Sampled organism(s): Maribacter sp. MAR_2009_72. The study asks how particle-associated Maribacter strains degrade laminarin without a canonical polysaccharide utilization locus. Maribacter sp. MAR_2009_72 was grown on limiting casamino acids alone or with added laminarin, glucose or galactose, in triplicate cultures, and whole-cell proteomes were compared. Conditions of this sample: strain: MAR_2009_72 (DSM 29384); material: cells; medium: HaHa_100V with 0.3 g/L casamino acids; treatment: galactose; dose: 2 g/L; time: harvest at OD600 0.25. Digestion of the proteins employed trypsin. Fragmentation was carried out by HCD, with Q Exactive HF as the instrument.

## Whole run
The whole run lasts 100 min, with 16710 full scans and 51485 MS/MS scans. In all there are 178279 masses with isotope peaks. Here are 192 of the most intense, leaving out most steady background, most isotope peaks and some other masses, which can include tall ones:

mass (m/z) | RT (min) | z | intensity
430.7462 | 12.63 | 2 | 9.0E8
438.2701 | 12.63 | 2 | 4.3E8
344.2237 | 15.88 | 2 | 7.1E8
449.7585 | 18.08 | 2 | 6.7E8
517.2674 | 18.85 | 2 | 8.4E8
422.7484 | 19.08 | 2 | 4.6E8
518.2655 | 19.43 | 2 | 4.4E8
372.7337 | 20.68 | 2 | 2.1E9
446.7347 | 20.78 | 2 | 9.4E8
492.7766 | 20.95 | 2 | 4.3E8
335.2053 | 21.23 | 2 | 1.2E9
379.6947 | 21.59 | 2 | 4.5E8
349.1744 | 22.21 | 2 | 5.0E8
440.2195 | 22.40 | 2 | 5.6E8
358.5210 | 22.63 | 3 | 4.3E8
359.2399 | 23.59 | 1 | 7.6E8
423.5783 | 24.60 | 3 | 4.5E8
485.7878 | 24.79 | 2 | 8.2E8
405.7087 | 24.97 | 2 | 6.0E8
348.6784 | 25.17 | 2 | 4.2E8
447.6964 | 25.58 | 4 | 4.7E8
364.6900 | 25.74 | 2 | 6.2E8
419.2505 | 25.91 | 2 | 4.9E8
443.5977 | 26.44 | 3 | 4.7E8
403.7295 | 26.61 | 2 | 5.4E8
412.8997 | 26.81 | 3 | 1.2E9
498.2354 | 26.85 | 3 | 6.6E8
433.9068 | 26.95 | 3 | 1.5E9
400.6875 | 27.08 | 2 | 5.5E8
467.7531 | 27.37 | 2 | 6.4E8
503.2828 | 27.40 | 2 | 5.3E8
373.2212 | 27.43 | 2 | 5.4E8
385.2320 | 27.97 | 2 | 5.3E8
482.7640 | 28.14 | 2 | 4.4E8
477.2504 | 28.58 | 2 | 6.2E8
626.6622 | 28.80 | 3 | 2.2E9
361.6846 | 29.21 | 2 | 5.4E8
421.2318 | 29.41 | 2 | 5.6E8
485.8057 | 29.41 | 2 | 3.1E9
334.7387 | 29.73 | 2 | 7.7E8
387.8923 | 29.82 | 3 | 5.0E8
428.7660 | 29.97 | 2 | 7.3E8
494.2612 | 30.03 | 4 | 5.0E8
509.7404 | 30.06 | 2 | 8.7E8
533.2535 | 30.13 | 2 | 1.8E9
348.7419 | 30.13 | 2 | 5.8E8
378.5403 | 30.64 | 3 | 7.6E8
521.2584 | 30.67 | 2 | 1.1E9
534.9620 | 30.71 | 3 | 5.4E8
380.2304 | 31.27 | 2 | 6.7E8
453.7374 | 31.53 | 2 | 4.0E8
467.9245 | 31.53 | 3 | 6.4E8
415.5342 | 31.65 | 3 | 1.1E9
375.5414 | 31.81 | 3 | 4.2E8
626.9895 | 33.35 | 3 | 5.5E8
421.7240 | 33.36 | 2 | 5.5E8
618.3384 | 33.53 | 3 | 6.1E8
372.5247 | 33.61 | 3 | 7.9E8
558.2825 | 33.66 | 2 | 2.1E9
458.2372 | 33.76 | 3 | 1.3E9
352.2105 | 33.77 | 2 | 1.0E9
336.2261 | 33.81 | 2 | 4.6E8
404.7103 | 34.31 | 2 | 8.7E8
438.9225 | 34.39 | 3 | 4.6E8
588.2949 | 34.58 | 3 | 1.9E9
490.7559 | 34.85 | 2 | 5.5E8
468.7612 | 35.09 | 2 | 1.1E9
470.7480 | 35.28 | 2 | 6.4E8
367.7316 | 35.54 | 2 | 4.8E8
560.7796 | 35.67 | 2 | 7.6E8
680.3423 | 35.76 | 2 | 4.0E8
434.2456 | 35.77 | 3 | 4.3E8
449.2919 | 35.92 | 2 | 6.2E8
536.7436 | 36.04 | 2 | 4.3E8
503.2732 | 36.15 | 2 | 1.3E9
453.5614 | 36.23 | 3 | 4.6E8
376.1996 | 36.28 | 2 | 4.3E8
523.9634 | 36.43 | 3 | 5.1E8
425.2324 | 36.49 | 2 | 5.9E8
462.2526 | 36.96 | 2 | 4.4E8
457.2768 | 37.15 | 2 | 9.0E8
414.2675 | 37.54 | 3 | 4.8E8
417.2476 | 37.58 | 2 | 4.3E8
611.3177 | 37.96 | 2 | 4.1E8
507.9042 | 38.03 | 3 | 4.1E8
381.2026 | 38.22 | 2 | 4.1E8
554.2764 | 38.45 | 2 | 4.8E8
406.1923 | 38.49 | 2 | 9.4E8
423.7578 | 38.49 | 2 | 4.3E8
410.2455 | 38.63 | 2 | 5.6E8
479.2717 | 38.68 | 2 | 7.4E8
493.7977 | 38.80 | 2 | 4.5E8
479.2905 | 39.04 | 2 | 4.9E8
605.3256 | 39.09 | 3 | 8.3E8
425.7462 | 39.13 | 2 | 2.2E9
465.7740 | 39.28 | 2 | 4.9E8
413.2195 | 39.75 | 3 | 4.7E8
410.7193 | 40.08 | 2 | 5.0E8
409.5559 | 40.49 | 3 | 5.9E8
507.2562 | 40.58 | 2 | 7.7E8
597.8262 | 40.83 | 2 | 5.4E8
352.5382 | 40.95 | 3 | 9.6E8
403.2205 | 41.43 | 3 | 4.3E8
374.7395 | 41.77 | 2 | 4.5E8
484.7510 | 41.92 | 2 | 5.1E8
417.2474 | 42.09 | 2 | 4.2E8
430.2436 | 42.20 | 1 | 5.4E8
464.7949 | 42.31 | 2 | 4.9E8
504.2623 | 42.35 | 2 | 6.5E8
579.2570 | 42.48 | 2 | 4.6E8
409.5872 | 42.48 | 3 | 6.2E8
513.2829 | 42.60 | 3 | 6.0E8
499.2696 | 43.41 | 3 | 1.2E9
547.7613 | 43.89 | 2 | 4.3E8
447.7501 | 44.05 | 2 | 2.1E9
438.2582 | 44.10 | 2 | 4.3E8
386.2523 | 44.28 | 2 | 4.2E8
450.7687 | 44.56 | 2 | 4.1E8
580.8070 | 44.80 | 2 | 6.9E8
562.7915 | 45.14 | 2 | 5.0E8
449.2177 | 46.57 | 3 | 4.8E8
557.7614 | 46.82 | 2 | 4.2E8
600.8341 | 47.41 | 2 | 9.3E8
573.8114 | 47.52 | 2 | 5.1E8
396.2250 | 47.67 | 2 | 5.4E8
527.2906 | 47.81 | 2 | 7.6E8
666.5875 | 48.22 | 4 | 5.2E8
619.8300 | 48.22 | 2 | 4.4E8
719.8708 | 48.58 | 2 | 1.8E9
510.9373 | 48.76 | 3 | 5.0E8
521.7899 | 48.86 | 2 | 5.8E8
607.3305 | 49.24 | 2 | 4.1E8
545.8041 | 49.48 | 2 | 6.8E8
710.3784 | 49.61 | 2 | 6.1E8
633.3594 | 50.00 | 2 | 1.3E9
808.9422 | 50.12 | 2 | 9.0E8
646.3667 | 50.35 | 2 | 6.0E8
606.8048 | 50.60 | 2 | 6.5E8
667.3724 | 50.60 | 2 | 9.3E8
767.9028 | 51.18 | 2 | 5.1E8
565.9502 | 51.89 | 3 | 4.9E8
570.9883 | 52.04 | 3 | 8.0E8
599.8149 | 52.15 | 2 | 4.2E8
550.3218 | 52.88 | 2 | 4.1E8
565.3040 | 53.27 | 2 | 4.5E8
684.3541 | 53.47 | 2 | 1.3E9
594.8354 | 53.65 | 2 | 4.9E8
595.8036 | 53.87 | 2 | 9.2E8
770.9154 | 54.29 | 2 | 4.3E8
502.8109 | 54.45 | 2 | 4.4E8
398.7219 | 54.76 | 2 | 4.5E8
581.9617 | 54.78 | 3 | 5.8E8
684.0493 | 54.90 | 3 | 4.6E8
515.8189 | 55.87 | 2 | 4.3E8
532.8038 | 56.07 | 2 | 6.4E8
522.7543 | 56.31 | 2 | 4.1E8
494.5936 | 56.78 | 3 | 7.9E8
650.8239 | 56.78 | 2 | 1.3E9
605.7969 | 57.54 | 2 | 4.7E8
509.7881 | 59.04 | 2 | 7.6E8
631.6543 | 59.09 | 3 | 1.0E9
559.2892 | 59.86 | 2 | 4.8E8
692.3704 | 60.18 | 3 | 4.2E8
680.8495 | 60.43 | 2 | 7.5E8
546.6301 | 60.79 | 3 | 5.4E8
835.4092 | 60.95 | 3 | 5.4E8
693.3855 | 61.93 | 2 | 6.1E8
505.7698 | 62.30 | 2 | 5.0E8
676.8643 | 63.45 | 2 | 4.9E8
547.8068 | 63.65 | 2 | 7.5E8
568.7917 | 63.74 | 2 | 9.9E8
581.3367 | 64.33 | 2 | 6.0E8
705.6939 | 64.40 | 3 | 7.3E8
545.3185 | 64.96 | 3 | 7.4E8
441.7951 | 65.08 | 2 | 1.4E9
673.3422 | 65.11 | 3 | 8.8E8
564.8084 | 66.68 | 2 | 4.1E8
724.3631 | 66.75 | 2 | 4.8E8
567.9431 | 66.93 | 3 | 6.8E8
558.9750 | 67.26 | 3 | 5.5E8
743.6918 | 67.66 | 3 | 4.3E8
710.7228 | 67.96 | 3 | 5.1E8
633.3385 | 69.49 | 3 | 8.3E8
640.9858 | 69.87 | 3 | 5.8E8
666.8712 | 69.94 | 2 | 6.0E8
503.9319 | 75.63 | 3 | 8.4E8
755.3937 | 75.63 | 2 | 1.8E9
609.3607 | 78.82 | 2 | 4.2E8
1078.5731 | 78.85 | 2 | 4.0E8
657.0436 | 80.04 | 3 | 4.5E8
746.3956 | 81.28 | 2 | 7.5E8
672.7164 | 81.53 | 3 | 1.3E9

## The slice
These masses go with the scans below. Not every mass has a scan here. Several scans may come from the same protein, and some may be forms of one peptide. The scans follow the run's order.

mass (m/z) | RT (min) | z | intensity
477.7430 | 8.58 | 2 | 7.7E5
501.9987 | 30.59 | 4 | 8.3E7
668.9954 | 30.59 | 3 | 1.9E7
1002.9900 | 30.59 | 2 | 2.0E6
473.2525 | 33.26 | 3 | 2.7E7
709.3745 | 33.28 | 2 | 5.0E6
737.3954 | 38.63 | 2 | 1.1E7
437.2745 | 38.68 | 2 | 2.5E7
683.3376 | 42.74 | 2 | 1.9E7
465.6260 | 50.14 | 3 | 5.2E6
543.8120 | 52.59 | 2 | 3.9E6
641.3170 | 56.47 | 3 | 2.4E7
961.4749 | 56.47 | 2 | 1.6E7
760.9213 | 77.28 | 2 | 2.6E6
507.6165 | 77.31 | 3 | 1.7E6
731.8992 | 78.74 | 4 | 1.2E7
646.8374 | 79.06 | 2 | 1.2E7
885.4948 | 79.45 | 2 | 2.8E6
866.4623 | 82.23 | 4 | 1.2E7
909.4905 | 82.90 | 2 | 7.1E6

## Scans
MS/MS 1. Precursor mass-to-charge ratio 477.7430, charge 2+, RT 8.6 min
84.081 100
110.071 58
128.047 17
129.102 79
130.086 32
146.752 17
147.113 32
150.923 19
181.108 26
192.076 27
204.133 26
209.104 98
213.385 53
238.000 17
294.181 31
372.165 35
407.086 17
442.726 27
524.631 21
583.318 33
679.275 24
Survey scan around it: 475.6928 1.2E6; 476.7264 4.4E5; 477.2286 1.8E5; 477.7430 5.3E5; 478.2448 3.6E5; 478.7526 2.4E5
Sequence: AHYAEVHK (possible, 50%)
Fragment matches: imm K-NH3 (84.08), imm H (110.07), y1-H2O (129.10), y1-NH3 (130.09), y1 (147.11), a2 (181.11), b2 (209.10), b3 (372.17), y5 (583.32)

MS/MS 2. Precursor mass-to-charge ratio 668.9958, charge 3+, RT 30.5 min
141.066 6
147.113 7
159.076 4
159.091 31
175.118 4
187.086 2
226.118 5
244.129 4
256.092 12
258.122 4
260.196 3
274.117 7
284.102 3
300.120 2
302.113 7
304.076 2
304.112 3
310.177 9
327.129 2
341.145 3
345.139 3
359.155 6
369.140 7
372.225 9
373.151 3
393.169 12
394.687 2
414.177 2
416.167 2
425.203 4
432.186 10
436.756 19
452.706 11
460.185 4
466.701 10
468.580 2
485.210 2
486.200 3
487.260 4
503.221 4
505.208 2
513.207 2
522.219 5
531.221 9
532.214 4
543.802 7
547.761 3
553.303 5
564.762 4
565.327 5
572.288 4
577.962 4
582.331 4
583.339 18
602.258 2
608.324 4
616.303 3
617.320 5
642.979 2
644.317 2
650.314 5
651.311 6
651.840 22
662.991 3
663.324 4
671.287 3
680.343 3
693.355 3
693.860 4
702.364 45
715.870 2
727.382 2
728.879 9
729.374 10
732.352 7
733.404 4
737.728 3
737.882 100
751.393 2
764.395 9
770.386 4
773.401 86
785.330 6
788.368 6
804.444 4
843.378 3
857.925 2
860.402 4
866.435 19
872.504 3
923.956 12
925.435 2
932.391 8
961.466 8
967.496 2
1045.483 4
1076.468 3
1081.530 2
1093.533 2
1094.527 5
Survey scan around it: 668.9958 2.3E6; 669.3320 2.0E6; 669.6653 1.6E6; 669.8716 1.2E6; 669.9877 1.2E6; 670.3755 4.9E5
Sequence: GTDWAATSEVDKTRPGGTR (confident, 99%)
Fragment matches: b2-H2O (141.07), b2 (159.08), imm W (159.09), y1 (175.12), int. DK (244.13), b3-H2O (256.09), int. WA (258.12), int. DW-CO (274.12), int. DW (302.11), int. DWA (373.15), a4 (432.19), y8++ (436.76), b4 (460.19), y5 (487.26), a5 (503.22), b5-H2O (513.21), b5 (531.22), y10++ (543.80), y16+++ (577.96), b6 (602.26), y11++ (608.32), y17+++ (616.30), y12++ (651.84), prec-H2O+++ (662.99), prec-NH3+++ (663.32), y13-H2O++ (693.36), y13-H2O++ 13C (693.86), y13++ (702.36), y7-NH3 (727.38), y14-H2O++ (728.88), y14-NH3++ (729.37), y14++ (737.88), y15-H2O++ (764.40), y15++ (773.40), y16-NH3++ (857.93), y16++ (866.44), y8 (872.50), y17++ (923.96)

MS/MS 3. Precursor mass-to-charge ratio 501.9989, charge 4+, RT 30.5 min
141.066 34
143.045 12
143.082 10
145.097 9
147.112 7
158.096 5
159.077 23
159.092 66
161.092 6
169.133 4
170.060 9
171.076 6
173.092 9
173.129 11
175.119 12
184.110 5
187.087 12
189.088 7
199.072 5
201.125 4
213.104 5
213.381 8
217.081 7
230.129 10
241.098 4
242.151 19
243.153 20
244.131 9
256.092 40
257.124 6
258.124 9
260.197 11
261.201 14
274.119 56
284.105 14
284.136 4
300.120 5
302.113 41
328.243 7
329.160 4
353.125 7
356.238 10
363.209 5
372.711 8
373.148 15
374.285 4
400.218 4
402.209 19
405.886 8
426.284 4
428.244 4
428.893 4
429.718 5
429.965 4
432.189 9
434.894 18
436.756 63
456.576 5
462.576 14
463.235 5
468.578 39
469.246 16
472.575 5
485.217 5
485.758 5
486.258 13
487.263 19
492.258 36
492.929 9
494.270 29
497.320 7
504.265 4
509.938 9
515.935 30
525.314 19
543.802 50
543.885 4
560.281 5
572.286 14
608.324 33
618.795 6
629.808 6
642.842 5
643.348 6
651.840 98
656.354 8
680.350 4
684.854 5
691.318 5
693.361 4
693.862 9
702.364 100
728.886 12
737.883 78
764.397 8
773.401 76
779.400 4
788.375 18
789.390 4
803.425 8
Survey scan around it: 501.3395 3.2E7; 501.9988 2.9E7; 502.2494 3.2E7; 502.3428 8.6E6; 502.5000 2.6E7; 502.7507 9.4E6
Same neutral mass as scan 2, at another charge and at about the same time. Recurring here: that scan's y5, y8++, y10++, y11++, y12++, y13++, y14++ and y15++.
Sequence: GTDWAATSEVDKTRPGGTR (confident, 99%)
Fragment matches: b2-H2O (141.07), int. AA (143.08), int. AT-CO (145.10), b2 (159.08), imm W (159.09), int. TS-CO (161.09), int. TS-H2O (171.08), int. AT (173.09), y1 (175.12), int. TS (189.09), int. TD-H2O (199.07), int. TD (217.08), int. WA-CO (230.13), int. DK (244.13), b3-H2O (256.09), int. WA (258.12), int. DW-CO (274.12), int. DW (302.11), int. WAA (329.16), y7++ (372.71), int. DWA (373.15), y11+++ (405.89), y8-NH3++ (428.24), y12+++ (434.89), y8++ (436.76), y13+++ (468.58), y9-NH3++ (485.76), y5 (487.26), y14+++ (492.26), y9++ (494.27), y15+++ (515.94), y10++ (543.80), y11++ (608.32), y12++ (651.84), y13-H2O++ (693.36), y13++ (702.36), y14++ (737.88), y15-H2O++ (764.40), y15++ (773.40)

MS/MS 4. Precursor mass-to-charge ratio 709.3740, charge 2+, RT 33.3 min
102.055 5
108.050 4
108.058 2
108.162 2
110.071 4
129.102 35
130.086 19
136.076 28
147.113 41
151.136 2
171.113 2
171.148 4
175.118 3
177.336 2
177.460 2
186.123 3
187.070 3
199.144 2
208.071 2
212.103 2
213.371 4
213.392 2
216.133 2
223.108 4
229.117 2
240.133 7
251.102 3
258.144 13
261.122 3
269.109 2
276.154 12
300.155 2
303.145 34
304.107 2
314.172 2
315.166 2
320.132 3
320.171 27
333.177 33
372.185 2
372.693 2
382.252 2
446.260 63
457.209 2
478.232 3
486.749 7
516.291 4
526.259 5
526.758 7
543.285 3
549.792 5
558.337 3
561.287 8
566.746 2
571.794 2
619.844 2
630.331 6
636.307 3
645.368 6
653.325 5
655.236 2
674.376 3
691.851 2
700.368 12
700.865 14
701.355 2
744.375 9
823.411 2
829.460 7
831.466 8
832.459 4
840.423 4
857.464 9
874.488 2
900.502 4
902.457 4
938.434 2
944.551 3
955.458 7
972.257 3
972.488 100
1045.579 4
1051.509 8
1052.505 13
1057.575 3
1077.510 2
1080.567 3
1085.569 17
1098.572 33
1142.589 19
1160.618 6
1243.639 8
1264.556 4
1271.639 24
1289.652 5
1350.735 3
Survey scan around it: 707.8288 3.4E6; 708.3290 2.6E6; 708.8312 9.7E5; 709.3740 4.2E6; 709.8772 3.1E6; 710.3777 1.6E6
Sequence: YRPVNNLDLGEK (confident, 99%)
Fragment matches: imm E (102.06), y1-H2O (129.10), y1-NH3 (130.09), imm Y (136.08), y1 (147.11), int. LG (171.11), int. GE (187.07), int. LD (229.12), y2-H2O (258.14), y2 (276.15), int. LGE (300.16), b2-NH3 (303.15), y3-H2O (315.17), b2 (320.17), y3 (333.18), b6++ (372.69), y4 (446.26), b8-NH3++ (478.23), b8++ (486.75), b4 (516.29), b9++ (543.29), y10++ (549.79), y5 (561.29), b10++ (571.79), b5 (630.33), int. PVNNLD (653.33), y6 (674.38), prec-H2O++ (700.37), prec-NH3++ (700.87), b6 (744.38), a7 (829.46), b7-NH3 (840.42), b7 (857.46), y8 (902.46), b8-NH3 (955.46), b8 (972.49), a9 (1057.58), y10-H2O (1080.57), b9 (1085.57), y10 (1098.57), b10 (1142.59), a11 (1243.64), b11 (1271.64)

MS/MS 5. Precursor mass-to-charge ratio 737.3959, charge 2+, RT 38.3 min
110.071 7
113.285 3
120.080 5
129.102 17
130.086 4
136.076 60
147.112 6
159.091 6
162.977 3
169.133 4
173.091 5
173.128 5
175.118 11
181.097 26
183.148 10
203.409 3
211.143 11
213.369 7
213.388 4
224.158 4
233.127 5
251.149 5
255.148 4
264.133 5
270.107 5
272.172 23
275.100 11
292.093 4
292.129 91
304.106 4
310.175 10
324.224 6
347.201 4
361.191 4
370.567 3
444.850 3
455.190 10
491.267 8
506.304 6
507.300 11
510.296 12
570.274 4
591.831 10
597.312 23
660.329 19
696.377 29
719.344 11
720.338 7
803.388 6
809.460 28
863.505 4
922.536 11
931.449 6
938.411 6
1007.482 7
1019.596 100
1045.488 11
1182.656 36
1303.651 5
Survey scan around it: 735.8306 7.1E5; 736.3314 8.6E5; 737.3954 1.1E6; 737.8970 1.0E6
Sequence: no reliable match

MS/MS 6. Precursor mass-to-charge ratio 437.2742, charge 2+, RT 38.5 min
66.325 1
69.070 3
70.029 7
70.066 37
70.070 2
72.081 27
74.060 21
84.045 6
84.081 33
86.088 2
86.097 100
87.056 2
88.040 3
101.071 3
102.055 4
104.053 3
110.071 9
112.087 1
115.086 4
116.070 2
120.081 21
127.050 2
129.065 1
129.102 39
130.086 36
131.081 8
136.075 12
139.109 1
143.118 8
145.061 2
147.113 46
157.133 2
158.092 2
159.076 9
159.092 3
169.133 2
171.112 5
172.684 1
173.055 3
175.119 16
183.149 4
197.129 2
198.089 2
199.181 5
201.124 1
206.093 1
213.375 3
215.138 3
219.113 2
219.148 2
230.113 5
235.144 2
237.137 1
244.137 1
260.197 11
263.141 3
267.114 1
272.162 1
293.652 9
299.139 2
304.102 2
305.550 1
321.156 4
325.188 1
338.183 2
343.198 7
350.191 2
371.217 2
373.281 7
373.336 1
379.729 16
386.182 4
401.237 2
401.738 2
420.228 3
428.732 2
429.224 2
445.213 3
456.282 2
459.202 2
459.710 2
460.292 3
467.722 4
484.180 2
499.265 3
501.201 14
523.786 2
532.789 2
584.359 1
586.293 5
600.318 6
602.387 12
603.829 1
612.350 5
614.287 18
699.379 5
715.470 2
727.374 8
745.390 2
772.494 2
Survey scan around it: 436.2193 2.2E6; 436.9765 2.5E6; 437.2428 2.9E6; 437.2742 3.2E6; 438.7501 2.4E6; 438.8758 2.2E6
Sequence: TGITQLIK (confident, 99%)
Fragment matches: a1 (74.06), imm Q-NH3 (84.05), imm K-NH3 (84.08), imm L/I (86.10), imm Q (101.07), y1-H2O (129.10), y1-NH3 (130.09), a2 (131.08), y1 (147.11), b2 (159.08), y2 (260.20), b3 (272.16), int. ITQ-H2O (325.19), int. ITQ (343.20), y3 (373.28), int. ITQL (456.28), y5 (602.39), y6 (715.47), y7 (772.49)

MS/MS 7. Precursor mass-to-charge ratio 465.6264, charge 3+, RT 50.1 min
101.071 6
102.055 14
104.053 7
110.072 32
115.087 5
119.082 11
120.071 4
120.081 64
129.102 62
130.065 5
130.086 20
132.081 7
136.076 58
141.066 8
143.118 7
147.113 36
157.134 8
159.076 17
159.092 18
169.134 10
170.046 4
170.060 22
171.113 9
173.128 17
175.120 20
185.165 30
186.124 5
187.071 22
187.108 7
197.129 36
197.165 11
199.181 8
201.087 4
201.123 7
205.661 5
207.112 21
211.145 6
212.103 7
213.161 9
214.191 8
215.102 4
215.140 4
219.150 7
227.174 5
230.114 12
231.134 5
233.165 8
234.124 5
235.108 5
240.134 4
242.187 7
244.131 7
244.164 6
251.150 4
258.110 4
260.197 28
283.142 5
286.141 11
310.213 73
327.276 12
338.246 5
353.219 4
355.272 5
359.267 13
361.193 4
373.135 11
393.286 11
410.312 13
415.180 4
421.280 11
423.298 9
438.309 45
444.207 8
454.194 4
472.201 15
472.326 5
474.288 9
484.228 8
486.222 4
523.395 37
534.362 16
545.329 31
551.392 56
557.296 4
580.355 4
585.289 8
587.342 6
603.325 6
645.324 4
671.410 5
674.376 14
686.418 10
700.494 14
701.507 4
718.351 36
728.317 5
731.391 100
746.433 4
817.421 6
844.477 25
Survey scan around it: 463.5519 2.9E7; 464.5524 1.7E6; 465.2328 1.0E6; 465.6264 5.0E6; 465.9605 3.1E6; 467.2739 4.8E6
Sequence: KIPVILGEADVIK (confident, 99%)
Fragment matches: imm E (102.06), y1-H2O (129.10), y1-NH3 (130.09), y1 (147.11), b4-NH3++ (211.15), a2 (214.19), b2 (242.19), int. GEA (258.11), y2 (260.20), int. ADV (286.14), int. IPV (310.21), y3 (359.27), int. GEAD (373.14), a4 (410.31), int. EADV (415.18), b4-NH3 (421.28), int. IPVI (423.30), b4 (438.31), y4 (474.29), a5 (523.40), b5-NH3 (534.36), y5 (545.33), b5 (551.39), y6 (674.38), y7 (731.39), y8 (844.48)

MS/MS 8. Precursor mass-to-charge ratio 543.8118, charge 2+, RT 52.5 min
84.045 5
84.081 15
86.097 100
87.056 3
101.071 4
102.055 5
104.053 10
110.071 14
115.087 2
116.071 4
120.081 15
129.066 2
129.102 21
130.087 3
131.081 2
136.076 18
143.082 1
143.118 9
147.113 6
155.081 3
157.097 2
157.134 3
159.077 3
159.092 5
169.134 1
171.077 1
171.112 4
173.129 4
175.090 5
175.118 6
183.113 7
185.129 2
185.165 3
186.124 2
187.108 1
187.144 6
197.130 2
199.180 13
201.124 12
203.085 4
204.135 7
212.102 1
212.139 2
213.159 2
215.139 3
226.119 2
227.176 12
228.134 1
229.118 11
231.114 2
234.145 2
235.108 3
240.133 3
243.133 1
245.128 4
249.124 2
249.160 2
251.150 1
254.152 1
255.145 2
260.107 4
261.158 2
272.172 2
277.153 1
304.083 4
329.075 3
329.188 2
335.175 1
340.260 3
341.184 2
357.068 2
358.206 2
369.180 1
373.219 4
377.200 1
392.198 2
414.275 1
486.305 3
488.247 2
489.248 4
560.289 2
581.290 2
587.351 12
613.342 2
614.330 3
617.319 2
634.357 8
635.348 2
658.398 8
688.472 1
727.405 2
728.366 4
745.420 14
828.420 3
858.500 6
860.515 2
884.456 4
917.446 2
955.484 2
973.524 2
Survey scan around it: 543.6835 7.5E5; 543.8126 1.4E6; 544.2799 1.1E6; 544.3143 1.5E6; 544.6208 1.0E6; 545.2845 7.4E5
Sequence: LDLSATLTPR (likely, 65%) / LDISATLTPR (unlikely, 30%)
Fragment matches for the first candidate: imm L/I (86.10), y1 (175.12), a2 (201.12), b2 (229.12), y2-NH3 (255.15), y2 (272.17), y3 (373.22), y4 (486.31), y5 (587.35), y7-H2O (727.41), y7 (745.42), y8 (858.50), y9 (973.52)

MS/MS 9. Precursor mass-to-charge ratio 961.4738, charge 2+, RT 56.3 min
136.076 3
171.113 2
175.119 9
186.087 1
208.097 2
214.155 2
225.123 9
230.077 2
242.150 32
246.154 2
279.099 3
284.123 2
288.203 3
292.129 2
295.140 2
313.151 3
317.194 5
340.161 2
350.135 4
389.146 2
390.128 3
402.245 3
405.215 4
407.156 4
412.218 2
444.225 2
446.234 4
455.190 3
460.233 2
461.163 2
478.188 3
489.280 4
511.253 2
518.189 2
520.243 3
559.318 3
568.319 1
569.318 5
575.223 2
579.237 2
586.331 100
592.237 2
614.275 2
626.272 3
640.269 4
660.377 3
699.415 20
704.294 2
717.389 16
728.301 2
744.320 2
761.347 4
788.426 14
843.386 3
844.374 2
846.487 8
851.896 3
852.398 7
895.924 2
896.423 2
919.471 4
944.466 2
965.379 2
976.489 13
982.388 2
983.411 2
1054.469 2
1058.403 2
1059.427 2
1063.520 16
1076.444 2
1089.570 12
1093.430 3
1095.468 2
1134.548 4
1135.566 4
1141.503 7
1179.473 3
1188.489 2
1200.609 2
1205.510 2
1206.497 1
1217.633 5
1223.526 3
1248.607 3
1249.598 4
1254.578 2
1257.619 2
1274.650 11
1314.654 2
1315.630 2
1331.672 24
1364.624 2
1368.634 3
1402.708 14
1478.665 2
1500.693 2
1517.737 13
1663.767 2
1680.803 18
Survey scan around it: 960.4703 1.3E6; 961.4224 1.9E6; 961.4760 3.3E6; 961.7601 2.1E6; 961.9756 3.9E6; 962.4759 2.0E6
Sequence: IQYDAGGQENFLPSNLR (confident, 99%)
Fragment matches: imm Y (136.08), y1 (175.12), int. GQ (186.09), a2 (214.16), b2-NH3 (225.12), b2 (242.15), int. YD (279.10), y2 (288.20), int. QY (292.13), int. YDA (350.14), y3 (402.25), b3 (405.22), int. QYD (407.16), int. LPSN (412.22), y4 (489.28), b4 (520.24), y5-H2O (568.32), y5 (586.33), y6 (699.42), y7 (846.49), y16-H2O++ (895.92), y16-NH3++ (896.42), b10-NH3 (1059.43), y9 (1089.57), y10-NH3 (1200.61), b11-H2O (1205.51), b11-NH3 (1206.50), y10 (1217.63), b11 (1223.53), y11-NH3 (1257.62), y11 (1274.65), y12-NH3 (1314.65), y12 (1331.67), y13 (1402.71), y14-NH3 (1500.69), y14 (1517.74), y15-NH3 (1663.77), y15 (1680.80)
Probably co-isolated: IAGAELNISAEDIDYSNK (2+, m/z 961.97): y4 (511.25), y9 (1054.47), y10 (1141.50), y11 (1254.58), y12 (1368.63)

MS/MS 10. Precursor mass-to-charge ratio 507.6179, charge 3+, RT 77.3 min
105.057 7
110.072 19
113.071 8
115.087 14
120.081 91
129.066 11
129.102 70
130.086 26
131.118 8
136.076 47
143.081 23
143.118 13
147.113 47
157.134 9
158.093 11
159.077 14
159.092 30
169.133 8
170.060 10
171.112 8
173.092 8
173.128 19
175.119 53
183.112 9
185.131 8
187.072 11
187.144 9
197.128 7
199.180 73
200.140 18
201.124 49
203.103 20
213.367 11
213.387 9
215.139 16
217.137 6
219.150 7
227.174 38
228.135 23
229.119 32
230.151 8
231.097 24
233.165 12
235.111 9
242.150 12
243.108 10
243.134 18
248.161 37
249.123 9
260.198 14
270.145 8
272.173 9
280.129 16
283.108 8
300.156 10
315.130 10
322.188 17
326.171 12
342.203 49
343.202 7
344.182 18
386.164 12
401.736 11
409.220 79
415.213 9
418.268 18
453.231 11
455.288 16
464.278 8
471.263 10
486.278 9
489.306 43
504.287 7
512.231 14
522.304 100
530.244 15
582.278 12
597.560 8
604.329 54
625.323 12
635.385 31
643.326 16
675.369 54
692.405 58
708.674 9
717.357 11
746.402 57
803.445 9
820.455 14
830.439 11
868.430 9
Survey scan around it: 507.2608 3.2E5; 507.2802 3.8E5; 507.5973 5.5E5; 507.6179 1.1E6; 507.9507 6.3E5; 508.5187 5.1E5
Sequence: LLDLMNQGLISFR as its M+1 isotope (confident, 98%)
Fragment matches: imm F (120.08), y1-NH3 (158.09), y1 (175.12), a2 (199.18), b2 (227.17), y2 (322.19), b3 (342.20), y7-H2O++ (401.74), y3 (409.22), b4 (455.29), y4-H2O (504.29), y4 (522.30), y5 (635.39), y6 (692.41), y7-NH3 (803.45), y7 (820.46), b8-NH3 (868.43)

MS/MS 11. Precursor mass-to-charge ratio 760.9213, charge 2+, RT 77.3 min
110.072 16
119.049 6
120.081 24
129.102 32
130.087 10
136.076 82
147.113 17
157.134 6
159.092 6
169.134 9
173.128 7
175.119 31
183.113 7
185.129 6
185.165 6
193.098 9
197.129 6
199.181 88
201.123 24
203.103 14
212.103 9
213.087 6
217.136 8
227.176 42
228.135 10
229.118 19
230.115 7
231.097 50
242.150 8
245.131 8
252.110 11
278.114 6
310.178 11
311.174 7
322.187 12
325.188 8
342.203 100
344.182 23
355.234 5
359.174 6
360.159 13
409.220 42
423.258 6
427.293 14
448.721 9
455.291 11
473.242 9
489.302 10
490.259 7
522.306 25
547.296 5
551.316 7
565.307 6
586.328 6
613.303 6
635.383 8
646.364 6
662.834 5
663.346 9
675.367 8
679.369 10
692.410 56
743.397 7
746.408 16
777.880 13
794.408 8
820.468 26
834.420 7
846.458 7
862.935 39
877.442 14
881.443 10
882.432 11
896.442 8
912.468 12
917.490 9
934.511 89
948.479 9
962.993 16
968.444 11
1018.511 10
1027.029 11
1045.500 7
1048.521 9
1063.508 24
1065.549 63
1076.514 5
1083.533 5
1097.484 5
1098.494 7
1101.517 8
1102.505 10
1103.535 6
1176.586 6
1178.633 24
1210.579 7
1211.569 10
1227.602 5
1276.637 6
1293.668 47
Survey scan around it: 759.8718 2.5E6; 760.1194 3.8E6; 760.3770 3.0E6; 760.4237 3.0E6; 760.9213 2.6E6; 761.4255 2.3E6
Sequence: LLDLMNQGLISFR as its M+1 isotope (confident, 99%)
Fragment matches: imm F (120.08), int. IS-CO (173.13), y1 (175.12), int. IS-H2O (183.11), a2 (199.18), int. IS (201.12), int. LM-CO (217.14), b2 (227.18), int. LD (229.12), int. LM (245.13), y2 (322.19), b3 (342.20), int. LMN (359.17), int. DLM (360.16), y3 (409.22), a4 (427.29), b4 (455.29), int. LDLM (473.24), y4 (522.31), b5 (586.33), y5 (635.38), y6 (692.41), y7 (820.47), y8-NH3 (917.49), y8 (934.51), y9-NH3 (1048.52), y9 (1065.55), y10 (1178.63), y11-NH3 (1276.64), y11 (1293.67)

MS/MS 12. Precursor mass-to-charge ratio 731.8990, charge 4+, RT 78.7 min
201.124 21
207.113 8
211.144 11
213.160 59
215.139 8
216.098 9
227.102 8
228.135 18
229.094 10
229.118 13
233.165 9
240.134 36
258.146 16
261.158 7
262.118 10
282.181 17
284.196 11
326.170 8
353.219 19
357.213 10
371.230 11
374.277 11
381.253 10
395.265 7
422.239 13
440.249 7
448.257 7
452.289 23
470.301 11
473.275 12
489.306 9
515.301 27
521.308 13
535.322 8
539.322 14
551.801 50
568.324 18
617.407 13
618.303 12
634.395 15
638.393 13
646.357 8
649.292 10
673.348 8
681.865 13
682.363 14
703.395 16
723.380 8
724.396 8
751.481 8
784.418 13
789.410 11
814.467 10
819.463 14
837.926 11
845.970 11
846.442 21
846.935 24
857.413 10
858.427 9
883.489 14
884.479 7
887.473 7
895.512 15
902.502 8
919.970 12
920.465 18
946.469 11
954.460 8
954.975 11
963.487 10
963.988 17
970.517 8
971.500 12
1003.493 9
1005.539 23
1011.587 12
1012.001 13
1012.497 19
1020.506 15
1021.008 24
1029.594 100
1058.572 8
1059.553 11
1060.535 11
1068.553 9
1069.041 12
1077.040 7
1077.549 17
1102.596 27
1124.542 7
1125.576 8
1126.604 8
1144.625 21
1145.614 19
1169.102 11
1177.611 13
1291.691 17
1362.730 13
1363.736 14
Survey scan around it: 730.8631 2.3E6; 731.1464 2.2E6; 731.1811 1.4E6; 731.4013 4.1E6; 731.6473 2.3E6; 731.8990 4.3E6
Sequence: LVASVVSILNSFNNTAFDPLSDKDKVK as its M+3 isotope (probable, 95%)
Fragment matches: b2 (213.16), int. VAS-H2O (240.13), int. VAS (258.15), b3 (284.20), int. DPL (326.17), b4-H2O (353.22), int. VASV (357.21), b4 (371.23), y3 (374.28), b5-H2O (452.29), b5 (470.30), y4 (489.31), y9++ (515.30), b7-H2O (638.39), y12-NH3++ (673.35), y12++ (681.87), y12++ 13C (682.36), y13-H2O++ (723.38), b8-H2O (751.48), y14++ (789.41), y7 (819.46), y15-NH3++ (837.93), y15++ (846.44), y16++ (919.97), y16++ 13C (920.47), y17-NH3++ (954.98), y17++ (963.49), y17++ 13C (963.99), y9-H2O (1011.59), y18-NH3++ (1012.00), y18-NH3++ 13C (1012.50), y18++ (1020.51), y18++ 13C (1021.01), y9 (1029.59), y19++ (1077.04), y19++ 13C (1077.55), y10-H2O (1126.60), y10 (1144.63), y11 (1291.69), y12 (1362.73), y12 13C (1363.74)

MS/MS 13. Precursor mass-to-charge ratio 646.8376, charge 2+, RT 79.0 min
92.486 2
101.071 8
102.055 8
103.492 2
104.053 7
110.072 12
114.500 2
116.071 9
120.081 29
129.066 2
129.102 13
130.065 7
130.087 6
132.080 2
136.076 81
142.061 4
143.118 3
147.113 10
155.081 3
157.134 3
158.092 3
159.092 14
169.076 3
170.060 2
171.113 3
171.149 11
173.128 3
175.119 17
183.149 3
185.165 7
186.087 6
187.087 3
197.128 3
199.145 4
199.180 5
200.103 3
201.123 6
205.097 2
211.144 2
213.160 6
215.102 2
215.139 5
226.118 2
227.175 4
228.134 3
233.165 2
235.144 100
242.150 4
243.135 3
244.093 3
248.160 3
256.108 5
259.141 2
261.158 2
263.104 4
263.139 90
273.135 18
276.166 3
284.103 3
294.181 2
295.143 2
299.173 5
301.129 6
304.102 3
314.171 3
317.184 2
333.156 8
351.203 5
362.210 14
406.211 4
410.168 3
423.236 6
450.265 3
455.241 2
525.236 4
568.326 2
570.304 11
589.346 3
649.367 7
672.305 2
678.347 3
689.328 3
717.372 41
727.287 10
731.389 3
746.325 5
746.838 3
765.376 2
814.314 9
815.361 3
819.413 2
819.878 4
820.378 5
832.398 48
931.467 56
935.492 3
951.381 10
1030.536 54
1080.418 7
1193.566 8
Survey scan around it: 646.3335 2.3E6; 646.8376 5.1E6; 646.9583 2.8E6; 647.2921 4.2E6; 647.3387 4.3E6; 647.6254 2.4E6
Sequence: VYVVDFFFTR (confident, 99%)
Fragment matches: imm F (120.08), imm Y (136.08), y1-NH3 (158.09), int. VV-CO (171.15), y1 (175.12), int. VV (199.15), int. VD (215.10), a2 (235.14), y2-NH3 (259.14), int. DF (263.10), b2 (263.14), y2 (276.17), int. FF (295.14), int. VVD (314.17), b3 (362.21), y3-NH3 (406.21), int. DFF (410.17), y3 (423.24), y4 (570.30), y5 (717.37), y6 (832.40), y7 (931.47), y8 (1030.54)

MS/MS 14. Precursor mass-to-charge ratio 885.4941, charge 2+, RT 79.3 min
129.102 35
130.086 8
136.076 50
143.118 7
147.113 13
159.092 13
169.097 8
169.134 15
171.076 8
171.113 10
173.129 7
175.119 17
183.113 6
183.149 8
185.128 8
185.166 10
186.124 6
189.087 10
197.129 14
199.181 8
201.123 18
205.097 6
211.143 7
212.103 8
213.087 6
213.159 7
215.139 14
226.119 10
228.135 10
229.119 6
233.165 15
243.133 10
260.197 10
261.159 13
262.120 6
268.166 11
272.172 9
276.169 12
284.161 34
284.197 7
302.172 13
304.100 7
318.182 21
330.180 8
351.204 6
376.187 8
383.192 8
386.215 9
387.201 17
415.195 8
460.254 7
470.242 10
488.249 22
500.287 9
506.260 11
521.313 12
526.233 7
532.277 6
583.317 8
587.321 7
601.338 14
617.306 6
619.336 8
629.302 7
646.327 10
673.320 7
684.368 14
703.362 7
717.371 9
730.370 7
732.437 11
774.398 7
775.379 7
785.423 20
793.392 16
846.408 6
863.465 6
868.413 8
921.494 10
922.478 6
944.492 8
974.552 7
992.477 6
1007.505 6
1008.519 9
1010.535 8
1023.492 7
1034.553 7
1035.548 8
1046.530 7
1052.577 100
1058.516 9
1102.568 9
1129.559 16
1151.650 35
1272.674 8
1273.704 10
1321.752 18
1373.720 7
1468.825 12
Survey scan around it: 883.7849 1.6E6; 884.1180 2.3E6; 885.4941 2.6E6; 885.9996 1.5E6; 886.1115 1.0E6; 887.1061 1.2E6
Sequence: TSIFGIVPAVTYNFKL (confident, 99%)
Fragment matches: imm Y (136.08), b2-H2O (171.08), b2 (189.09), y2 (260.20), int. VPA (268.17), b3-H2O (284.16), b3 (302.17), int. IFG (318.18), b5-H2O (488.25), b5 (506.26), y4 (521.31), int. TYNF (526.23), int. PAVTY (532.28), b6-H2O (601.34), y5 (684.37), y6 (785.42), y9-NH3 (1035.55), y9 (1052.58), y10 (1151.65), y12 (1321.75), y13 (1468.83)

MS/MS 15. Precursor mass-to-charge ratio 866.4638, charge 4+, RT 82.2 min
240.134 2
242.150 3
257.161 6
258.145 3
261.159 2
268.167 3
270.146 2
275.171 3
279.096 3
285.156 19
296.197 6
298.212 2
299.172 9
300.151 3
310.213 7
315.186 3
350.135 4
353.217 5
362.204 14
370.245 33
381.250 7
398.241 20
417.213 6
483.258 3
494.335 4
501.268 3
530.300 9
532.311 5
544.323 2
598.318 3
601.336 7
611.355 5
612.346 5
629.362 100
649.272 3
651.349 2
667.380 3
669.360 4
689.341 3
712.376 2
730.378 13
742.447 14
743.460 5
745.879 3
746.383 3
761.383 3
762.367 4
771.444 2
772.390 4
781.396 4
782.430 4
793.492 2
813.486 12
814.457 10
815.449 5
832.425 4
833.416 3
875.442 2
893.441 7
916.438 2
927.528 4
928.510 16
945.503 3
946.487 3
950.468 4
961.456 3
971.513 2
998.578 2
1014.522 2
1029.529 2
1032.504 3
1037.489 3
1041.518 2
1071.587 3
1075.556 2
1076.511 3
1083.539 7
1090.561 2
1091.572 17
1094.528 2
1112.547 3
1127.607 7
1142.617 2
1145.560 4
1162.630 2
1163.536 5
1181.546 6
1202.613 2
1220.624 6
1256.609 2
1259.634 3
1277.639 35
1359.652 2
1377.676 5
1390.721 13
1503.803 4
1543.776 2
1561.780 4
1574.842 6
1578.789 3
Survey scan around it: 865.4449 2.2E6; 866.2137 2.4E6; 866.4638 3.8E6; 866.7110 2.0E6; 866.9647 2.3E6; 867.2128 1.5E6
Sequence: GVAGIPTAFIAEYGSGSPVIAILGEYDALPGLSQK as its M+1 isotope (confident, 99%)
Fragment matches: int. AGI (242.15), y2-H2O (257.16), y2-NH3 (258.15), int. FI (261.16), int. GIP (268.17), int. PTA (270.15), y2 (275.17), int. YD (279.10), b4 (285.16), int. IAI (298.21), int. PVI (310.21), y6++ (315.19), int. EYG (350.14), y3 (362.20), a5 (370.25), int. PVIA (381.25), b5 (398.24), int. PTAF (417.21), int. PGLSQ (483.26), int. PVIAI (494.34), int. PTAFI (530.30), y5 (532.31), int. PTAFIA (601.34), y6-H2O (611.36), y6 (629.36), b8 (667.38), y7 (742.45), y8 (813.49), b10 (927.53), y9 (928.51), b11 (998.58), y10 (1091.57), b12 (1127.61), y11-H2O (1202.61), y11 (1220.62), y12-H2O (1259.63), y12 (1277.64), y13 (1390.72), y14 (1503.80), y15 (1574.84), b17 (1578.79)

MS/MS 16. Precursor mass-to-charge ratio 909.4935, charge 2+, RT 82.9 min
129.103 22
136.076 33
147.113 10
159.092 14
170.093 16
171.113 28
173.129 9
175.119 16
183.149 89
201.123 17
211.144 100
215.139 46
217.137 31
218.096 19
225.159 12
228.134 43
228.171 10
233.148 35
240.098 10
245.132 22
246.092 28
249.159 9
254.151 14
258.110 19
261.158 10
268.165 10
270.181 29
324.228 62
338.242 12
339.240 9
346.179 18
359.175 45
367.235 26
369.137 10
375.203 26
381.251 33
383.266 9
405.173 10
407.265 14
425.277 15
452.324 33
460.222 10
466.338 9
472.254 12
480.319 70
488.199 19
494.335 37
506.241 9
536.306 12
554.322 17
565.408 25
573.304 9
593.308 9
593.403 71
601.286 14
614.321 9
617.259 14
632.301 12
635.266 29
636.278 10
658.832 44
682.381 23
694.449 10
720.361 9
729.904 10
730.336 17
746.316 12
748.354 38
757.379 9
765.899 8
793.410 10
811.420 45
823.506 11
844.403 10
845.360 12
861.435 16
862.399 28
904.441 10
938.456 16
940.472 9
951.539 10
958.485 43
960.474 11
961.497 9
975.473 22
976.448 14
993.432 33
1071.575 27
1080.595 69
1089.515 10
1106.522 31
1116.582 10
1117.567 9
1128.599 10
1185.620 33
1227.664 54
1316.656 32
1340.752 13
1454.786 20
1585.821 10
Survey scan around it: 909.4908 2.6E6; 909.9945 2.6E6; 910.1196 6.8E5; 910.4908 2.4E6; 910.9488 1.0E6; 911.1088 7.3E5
Sequence: LGVPIITEQEFLNMLT (confident, 99%)
Fragment matches: b2 (171.11), y2-H2O (215.14), y2 (233.15), int. GVP (254.15), b3 (270.18), int. PII (324.23), a4 (339.24), y3-H2O (346.18), int. LNM (359.18), b4 (367.24), int. FLN (375.20), int. PIIT (425.28), a5 (452.32), y4-H2O (460.22), b5 (480.32), int. TEQE (488.20), int. FLNM (506.24), int. PIITE (554.32), a6 (565.41), y5-H2O (573.30), b6 (593.40), int. PIITEQ (682.38), b7 (694.45), b9 (951.54), b10 (1080.60), y9-H2O (1106.52), b11 (1227.66), b12 (1340.75), b13 (1454.79), b14 (1585.82)

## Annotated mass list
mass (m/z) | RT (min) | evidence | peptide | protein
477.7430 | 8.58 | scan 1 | AHYAEVHK (uncertain) | OstA-like protein (A0A223VB65), if the peptide is right
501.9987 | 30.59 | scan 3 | GTDWAATSEVDKTRPGGTR | -
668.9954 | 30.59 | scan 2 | GTDWAATSEVDKTRPGGTR | -
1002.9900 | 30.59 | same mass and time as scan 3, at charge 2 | GTDWAATSEVDKTRPGGTR | -
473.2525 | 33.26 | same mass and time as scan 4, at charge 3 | YRPVNNLDLGEK | -
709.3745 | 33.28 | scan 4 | YRPVNNLDLGEK | -
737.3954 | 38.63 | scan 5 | unlabelled | -
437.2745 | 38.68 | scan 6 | TGITQLIK | OstA-like protein (A0A223VB65)
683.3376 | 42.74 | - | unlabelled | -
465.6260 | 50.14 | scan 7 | KIPVILGEADVIK | TonB-dependent receptor (A0ABU7IVC0)
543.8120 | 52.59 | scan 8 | LDLSATLTPR (I or L uncertain) | TonB-dependent receptor (A0ABU7IVC0)
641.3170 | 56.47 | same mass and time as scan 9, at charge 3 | IQYDAGGQENFLPSNLR | -
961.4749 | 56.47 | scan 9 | IQYDAGGQENFLPSNLR | -
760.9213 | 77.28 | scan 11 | LLDLMNQGLISFR as its M+1 isotope | -
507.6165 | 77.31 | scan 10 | LLDLMNQGLISFR as its M+1 isotope | -
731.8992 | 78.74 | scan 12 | LVASVVSILNSFNNTAFDPLSDKDKVK as its M+3 isotope | -
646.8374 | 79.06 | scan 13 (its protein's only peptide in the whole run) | VYVVDFFFTR | Protein SCO1/2 (A0A1H4MX49) (rests on one peptide)
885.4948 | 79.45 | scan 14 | TSIFGIVPAVTYNFKL | TonB-dependent receptor (A0ABU7IVC0)
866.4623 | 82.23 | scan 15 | GVAGIPTAFIAEYGSGSPVIAILGEYDALPGLSQK as its M+1 isotope | -
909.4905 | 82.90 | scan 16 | LGVPIITEQEFLNMLT | -

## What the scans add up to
- Scans 7, 8 and 14: 3 peptides of TonB-dependent receptor (V1I91_12670, A0ABU7IVC0, Maribacter cobaltidurans). These scans cover residues 137-149, 732-741 and 784-799 of its 799 residues.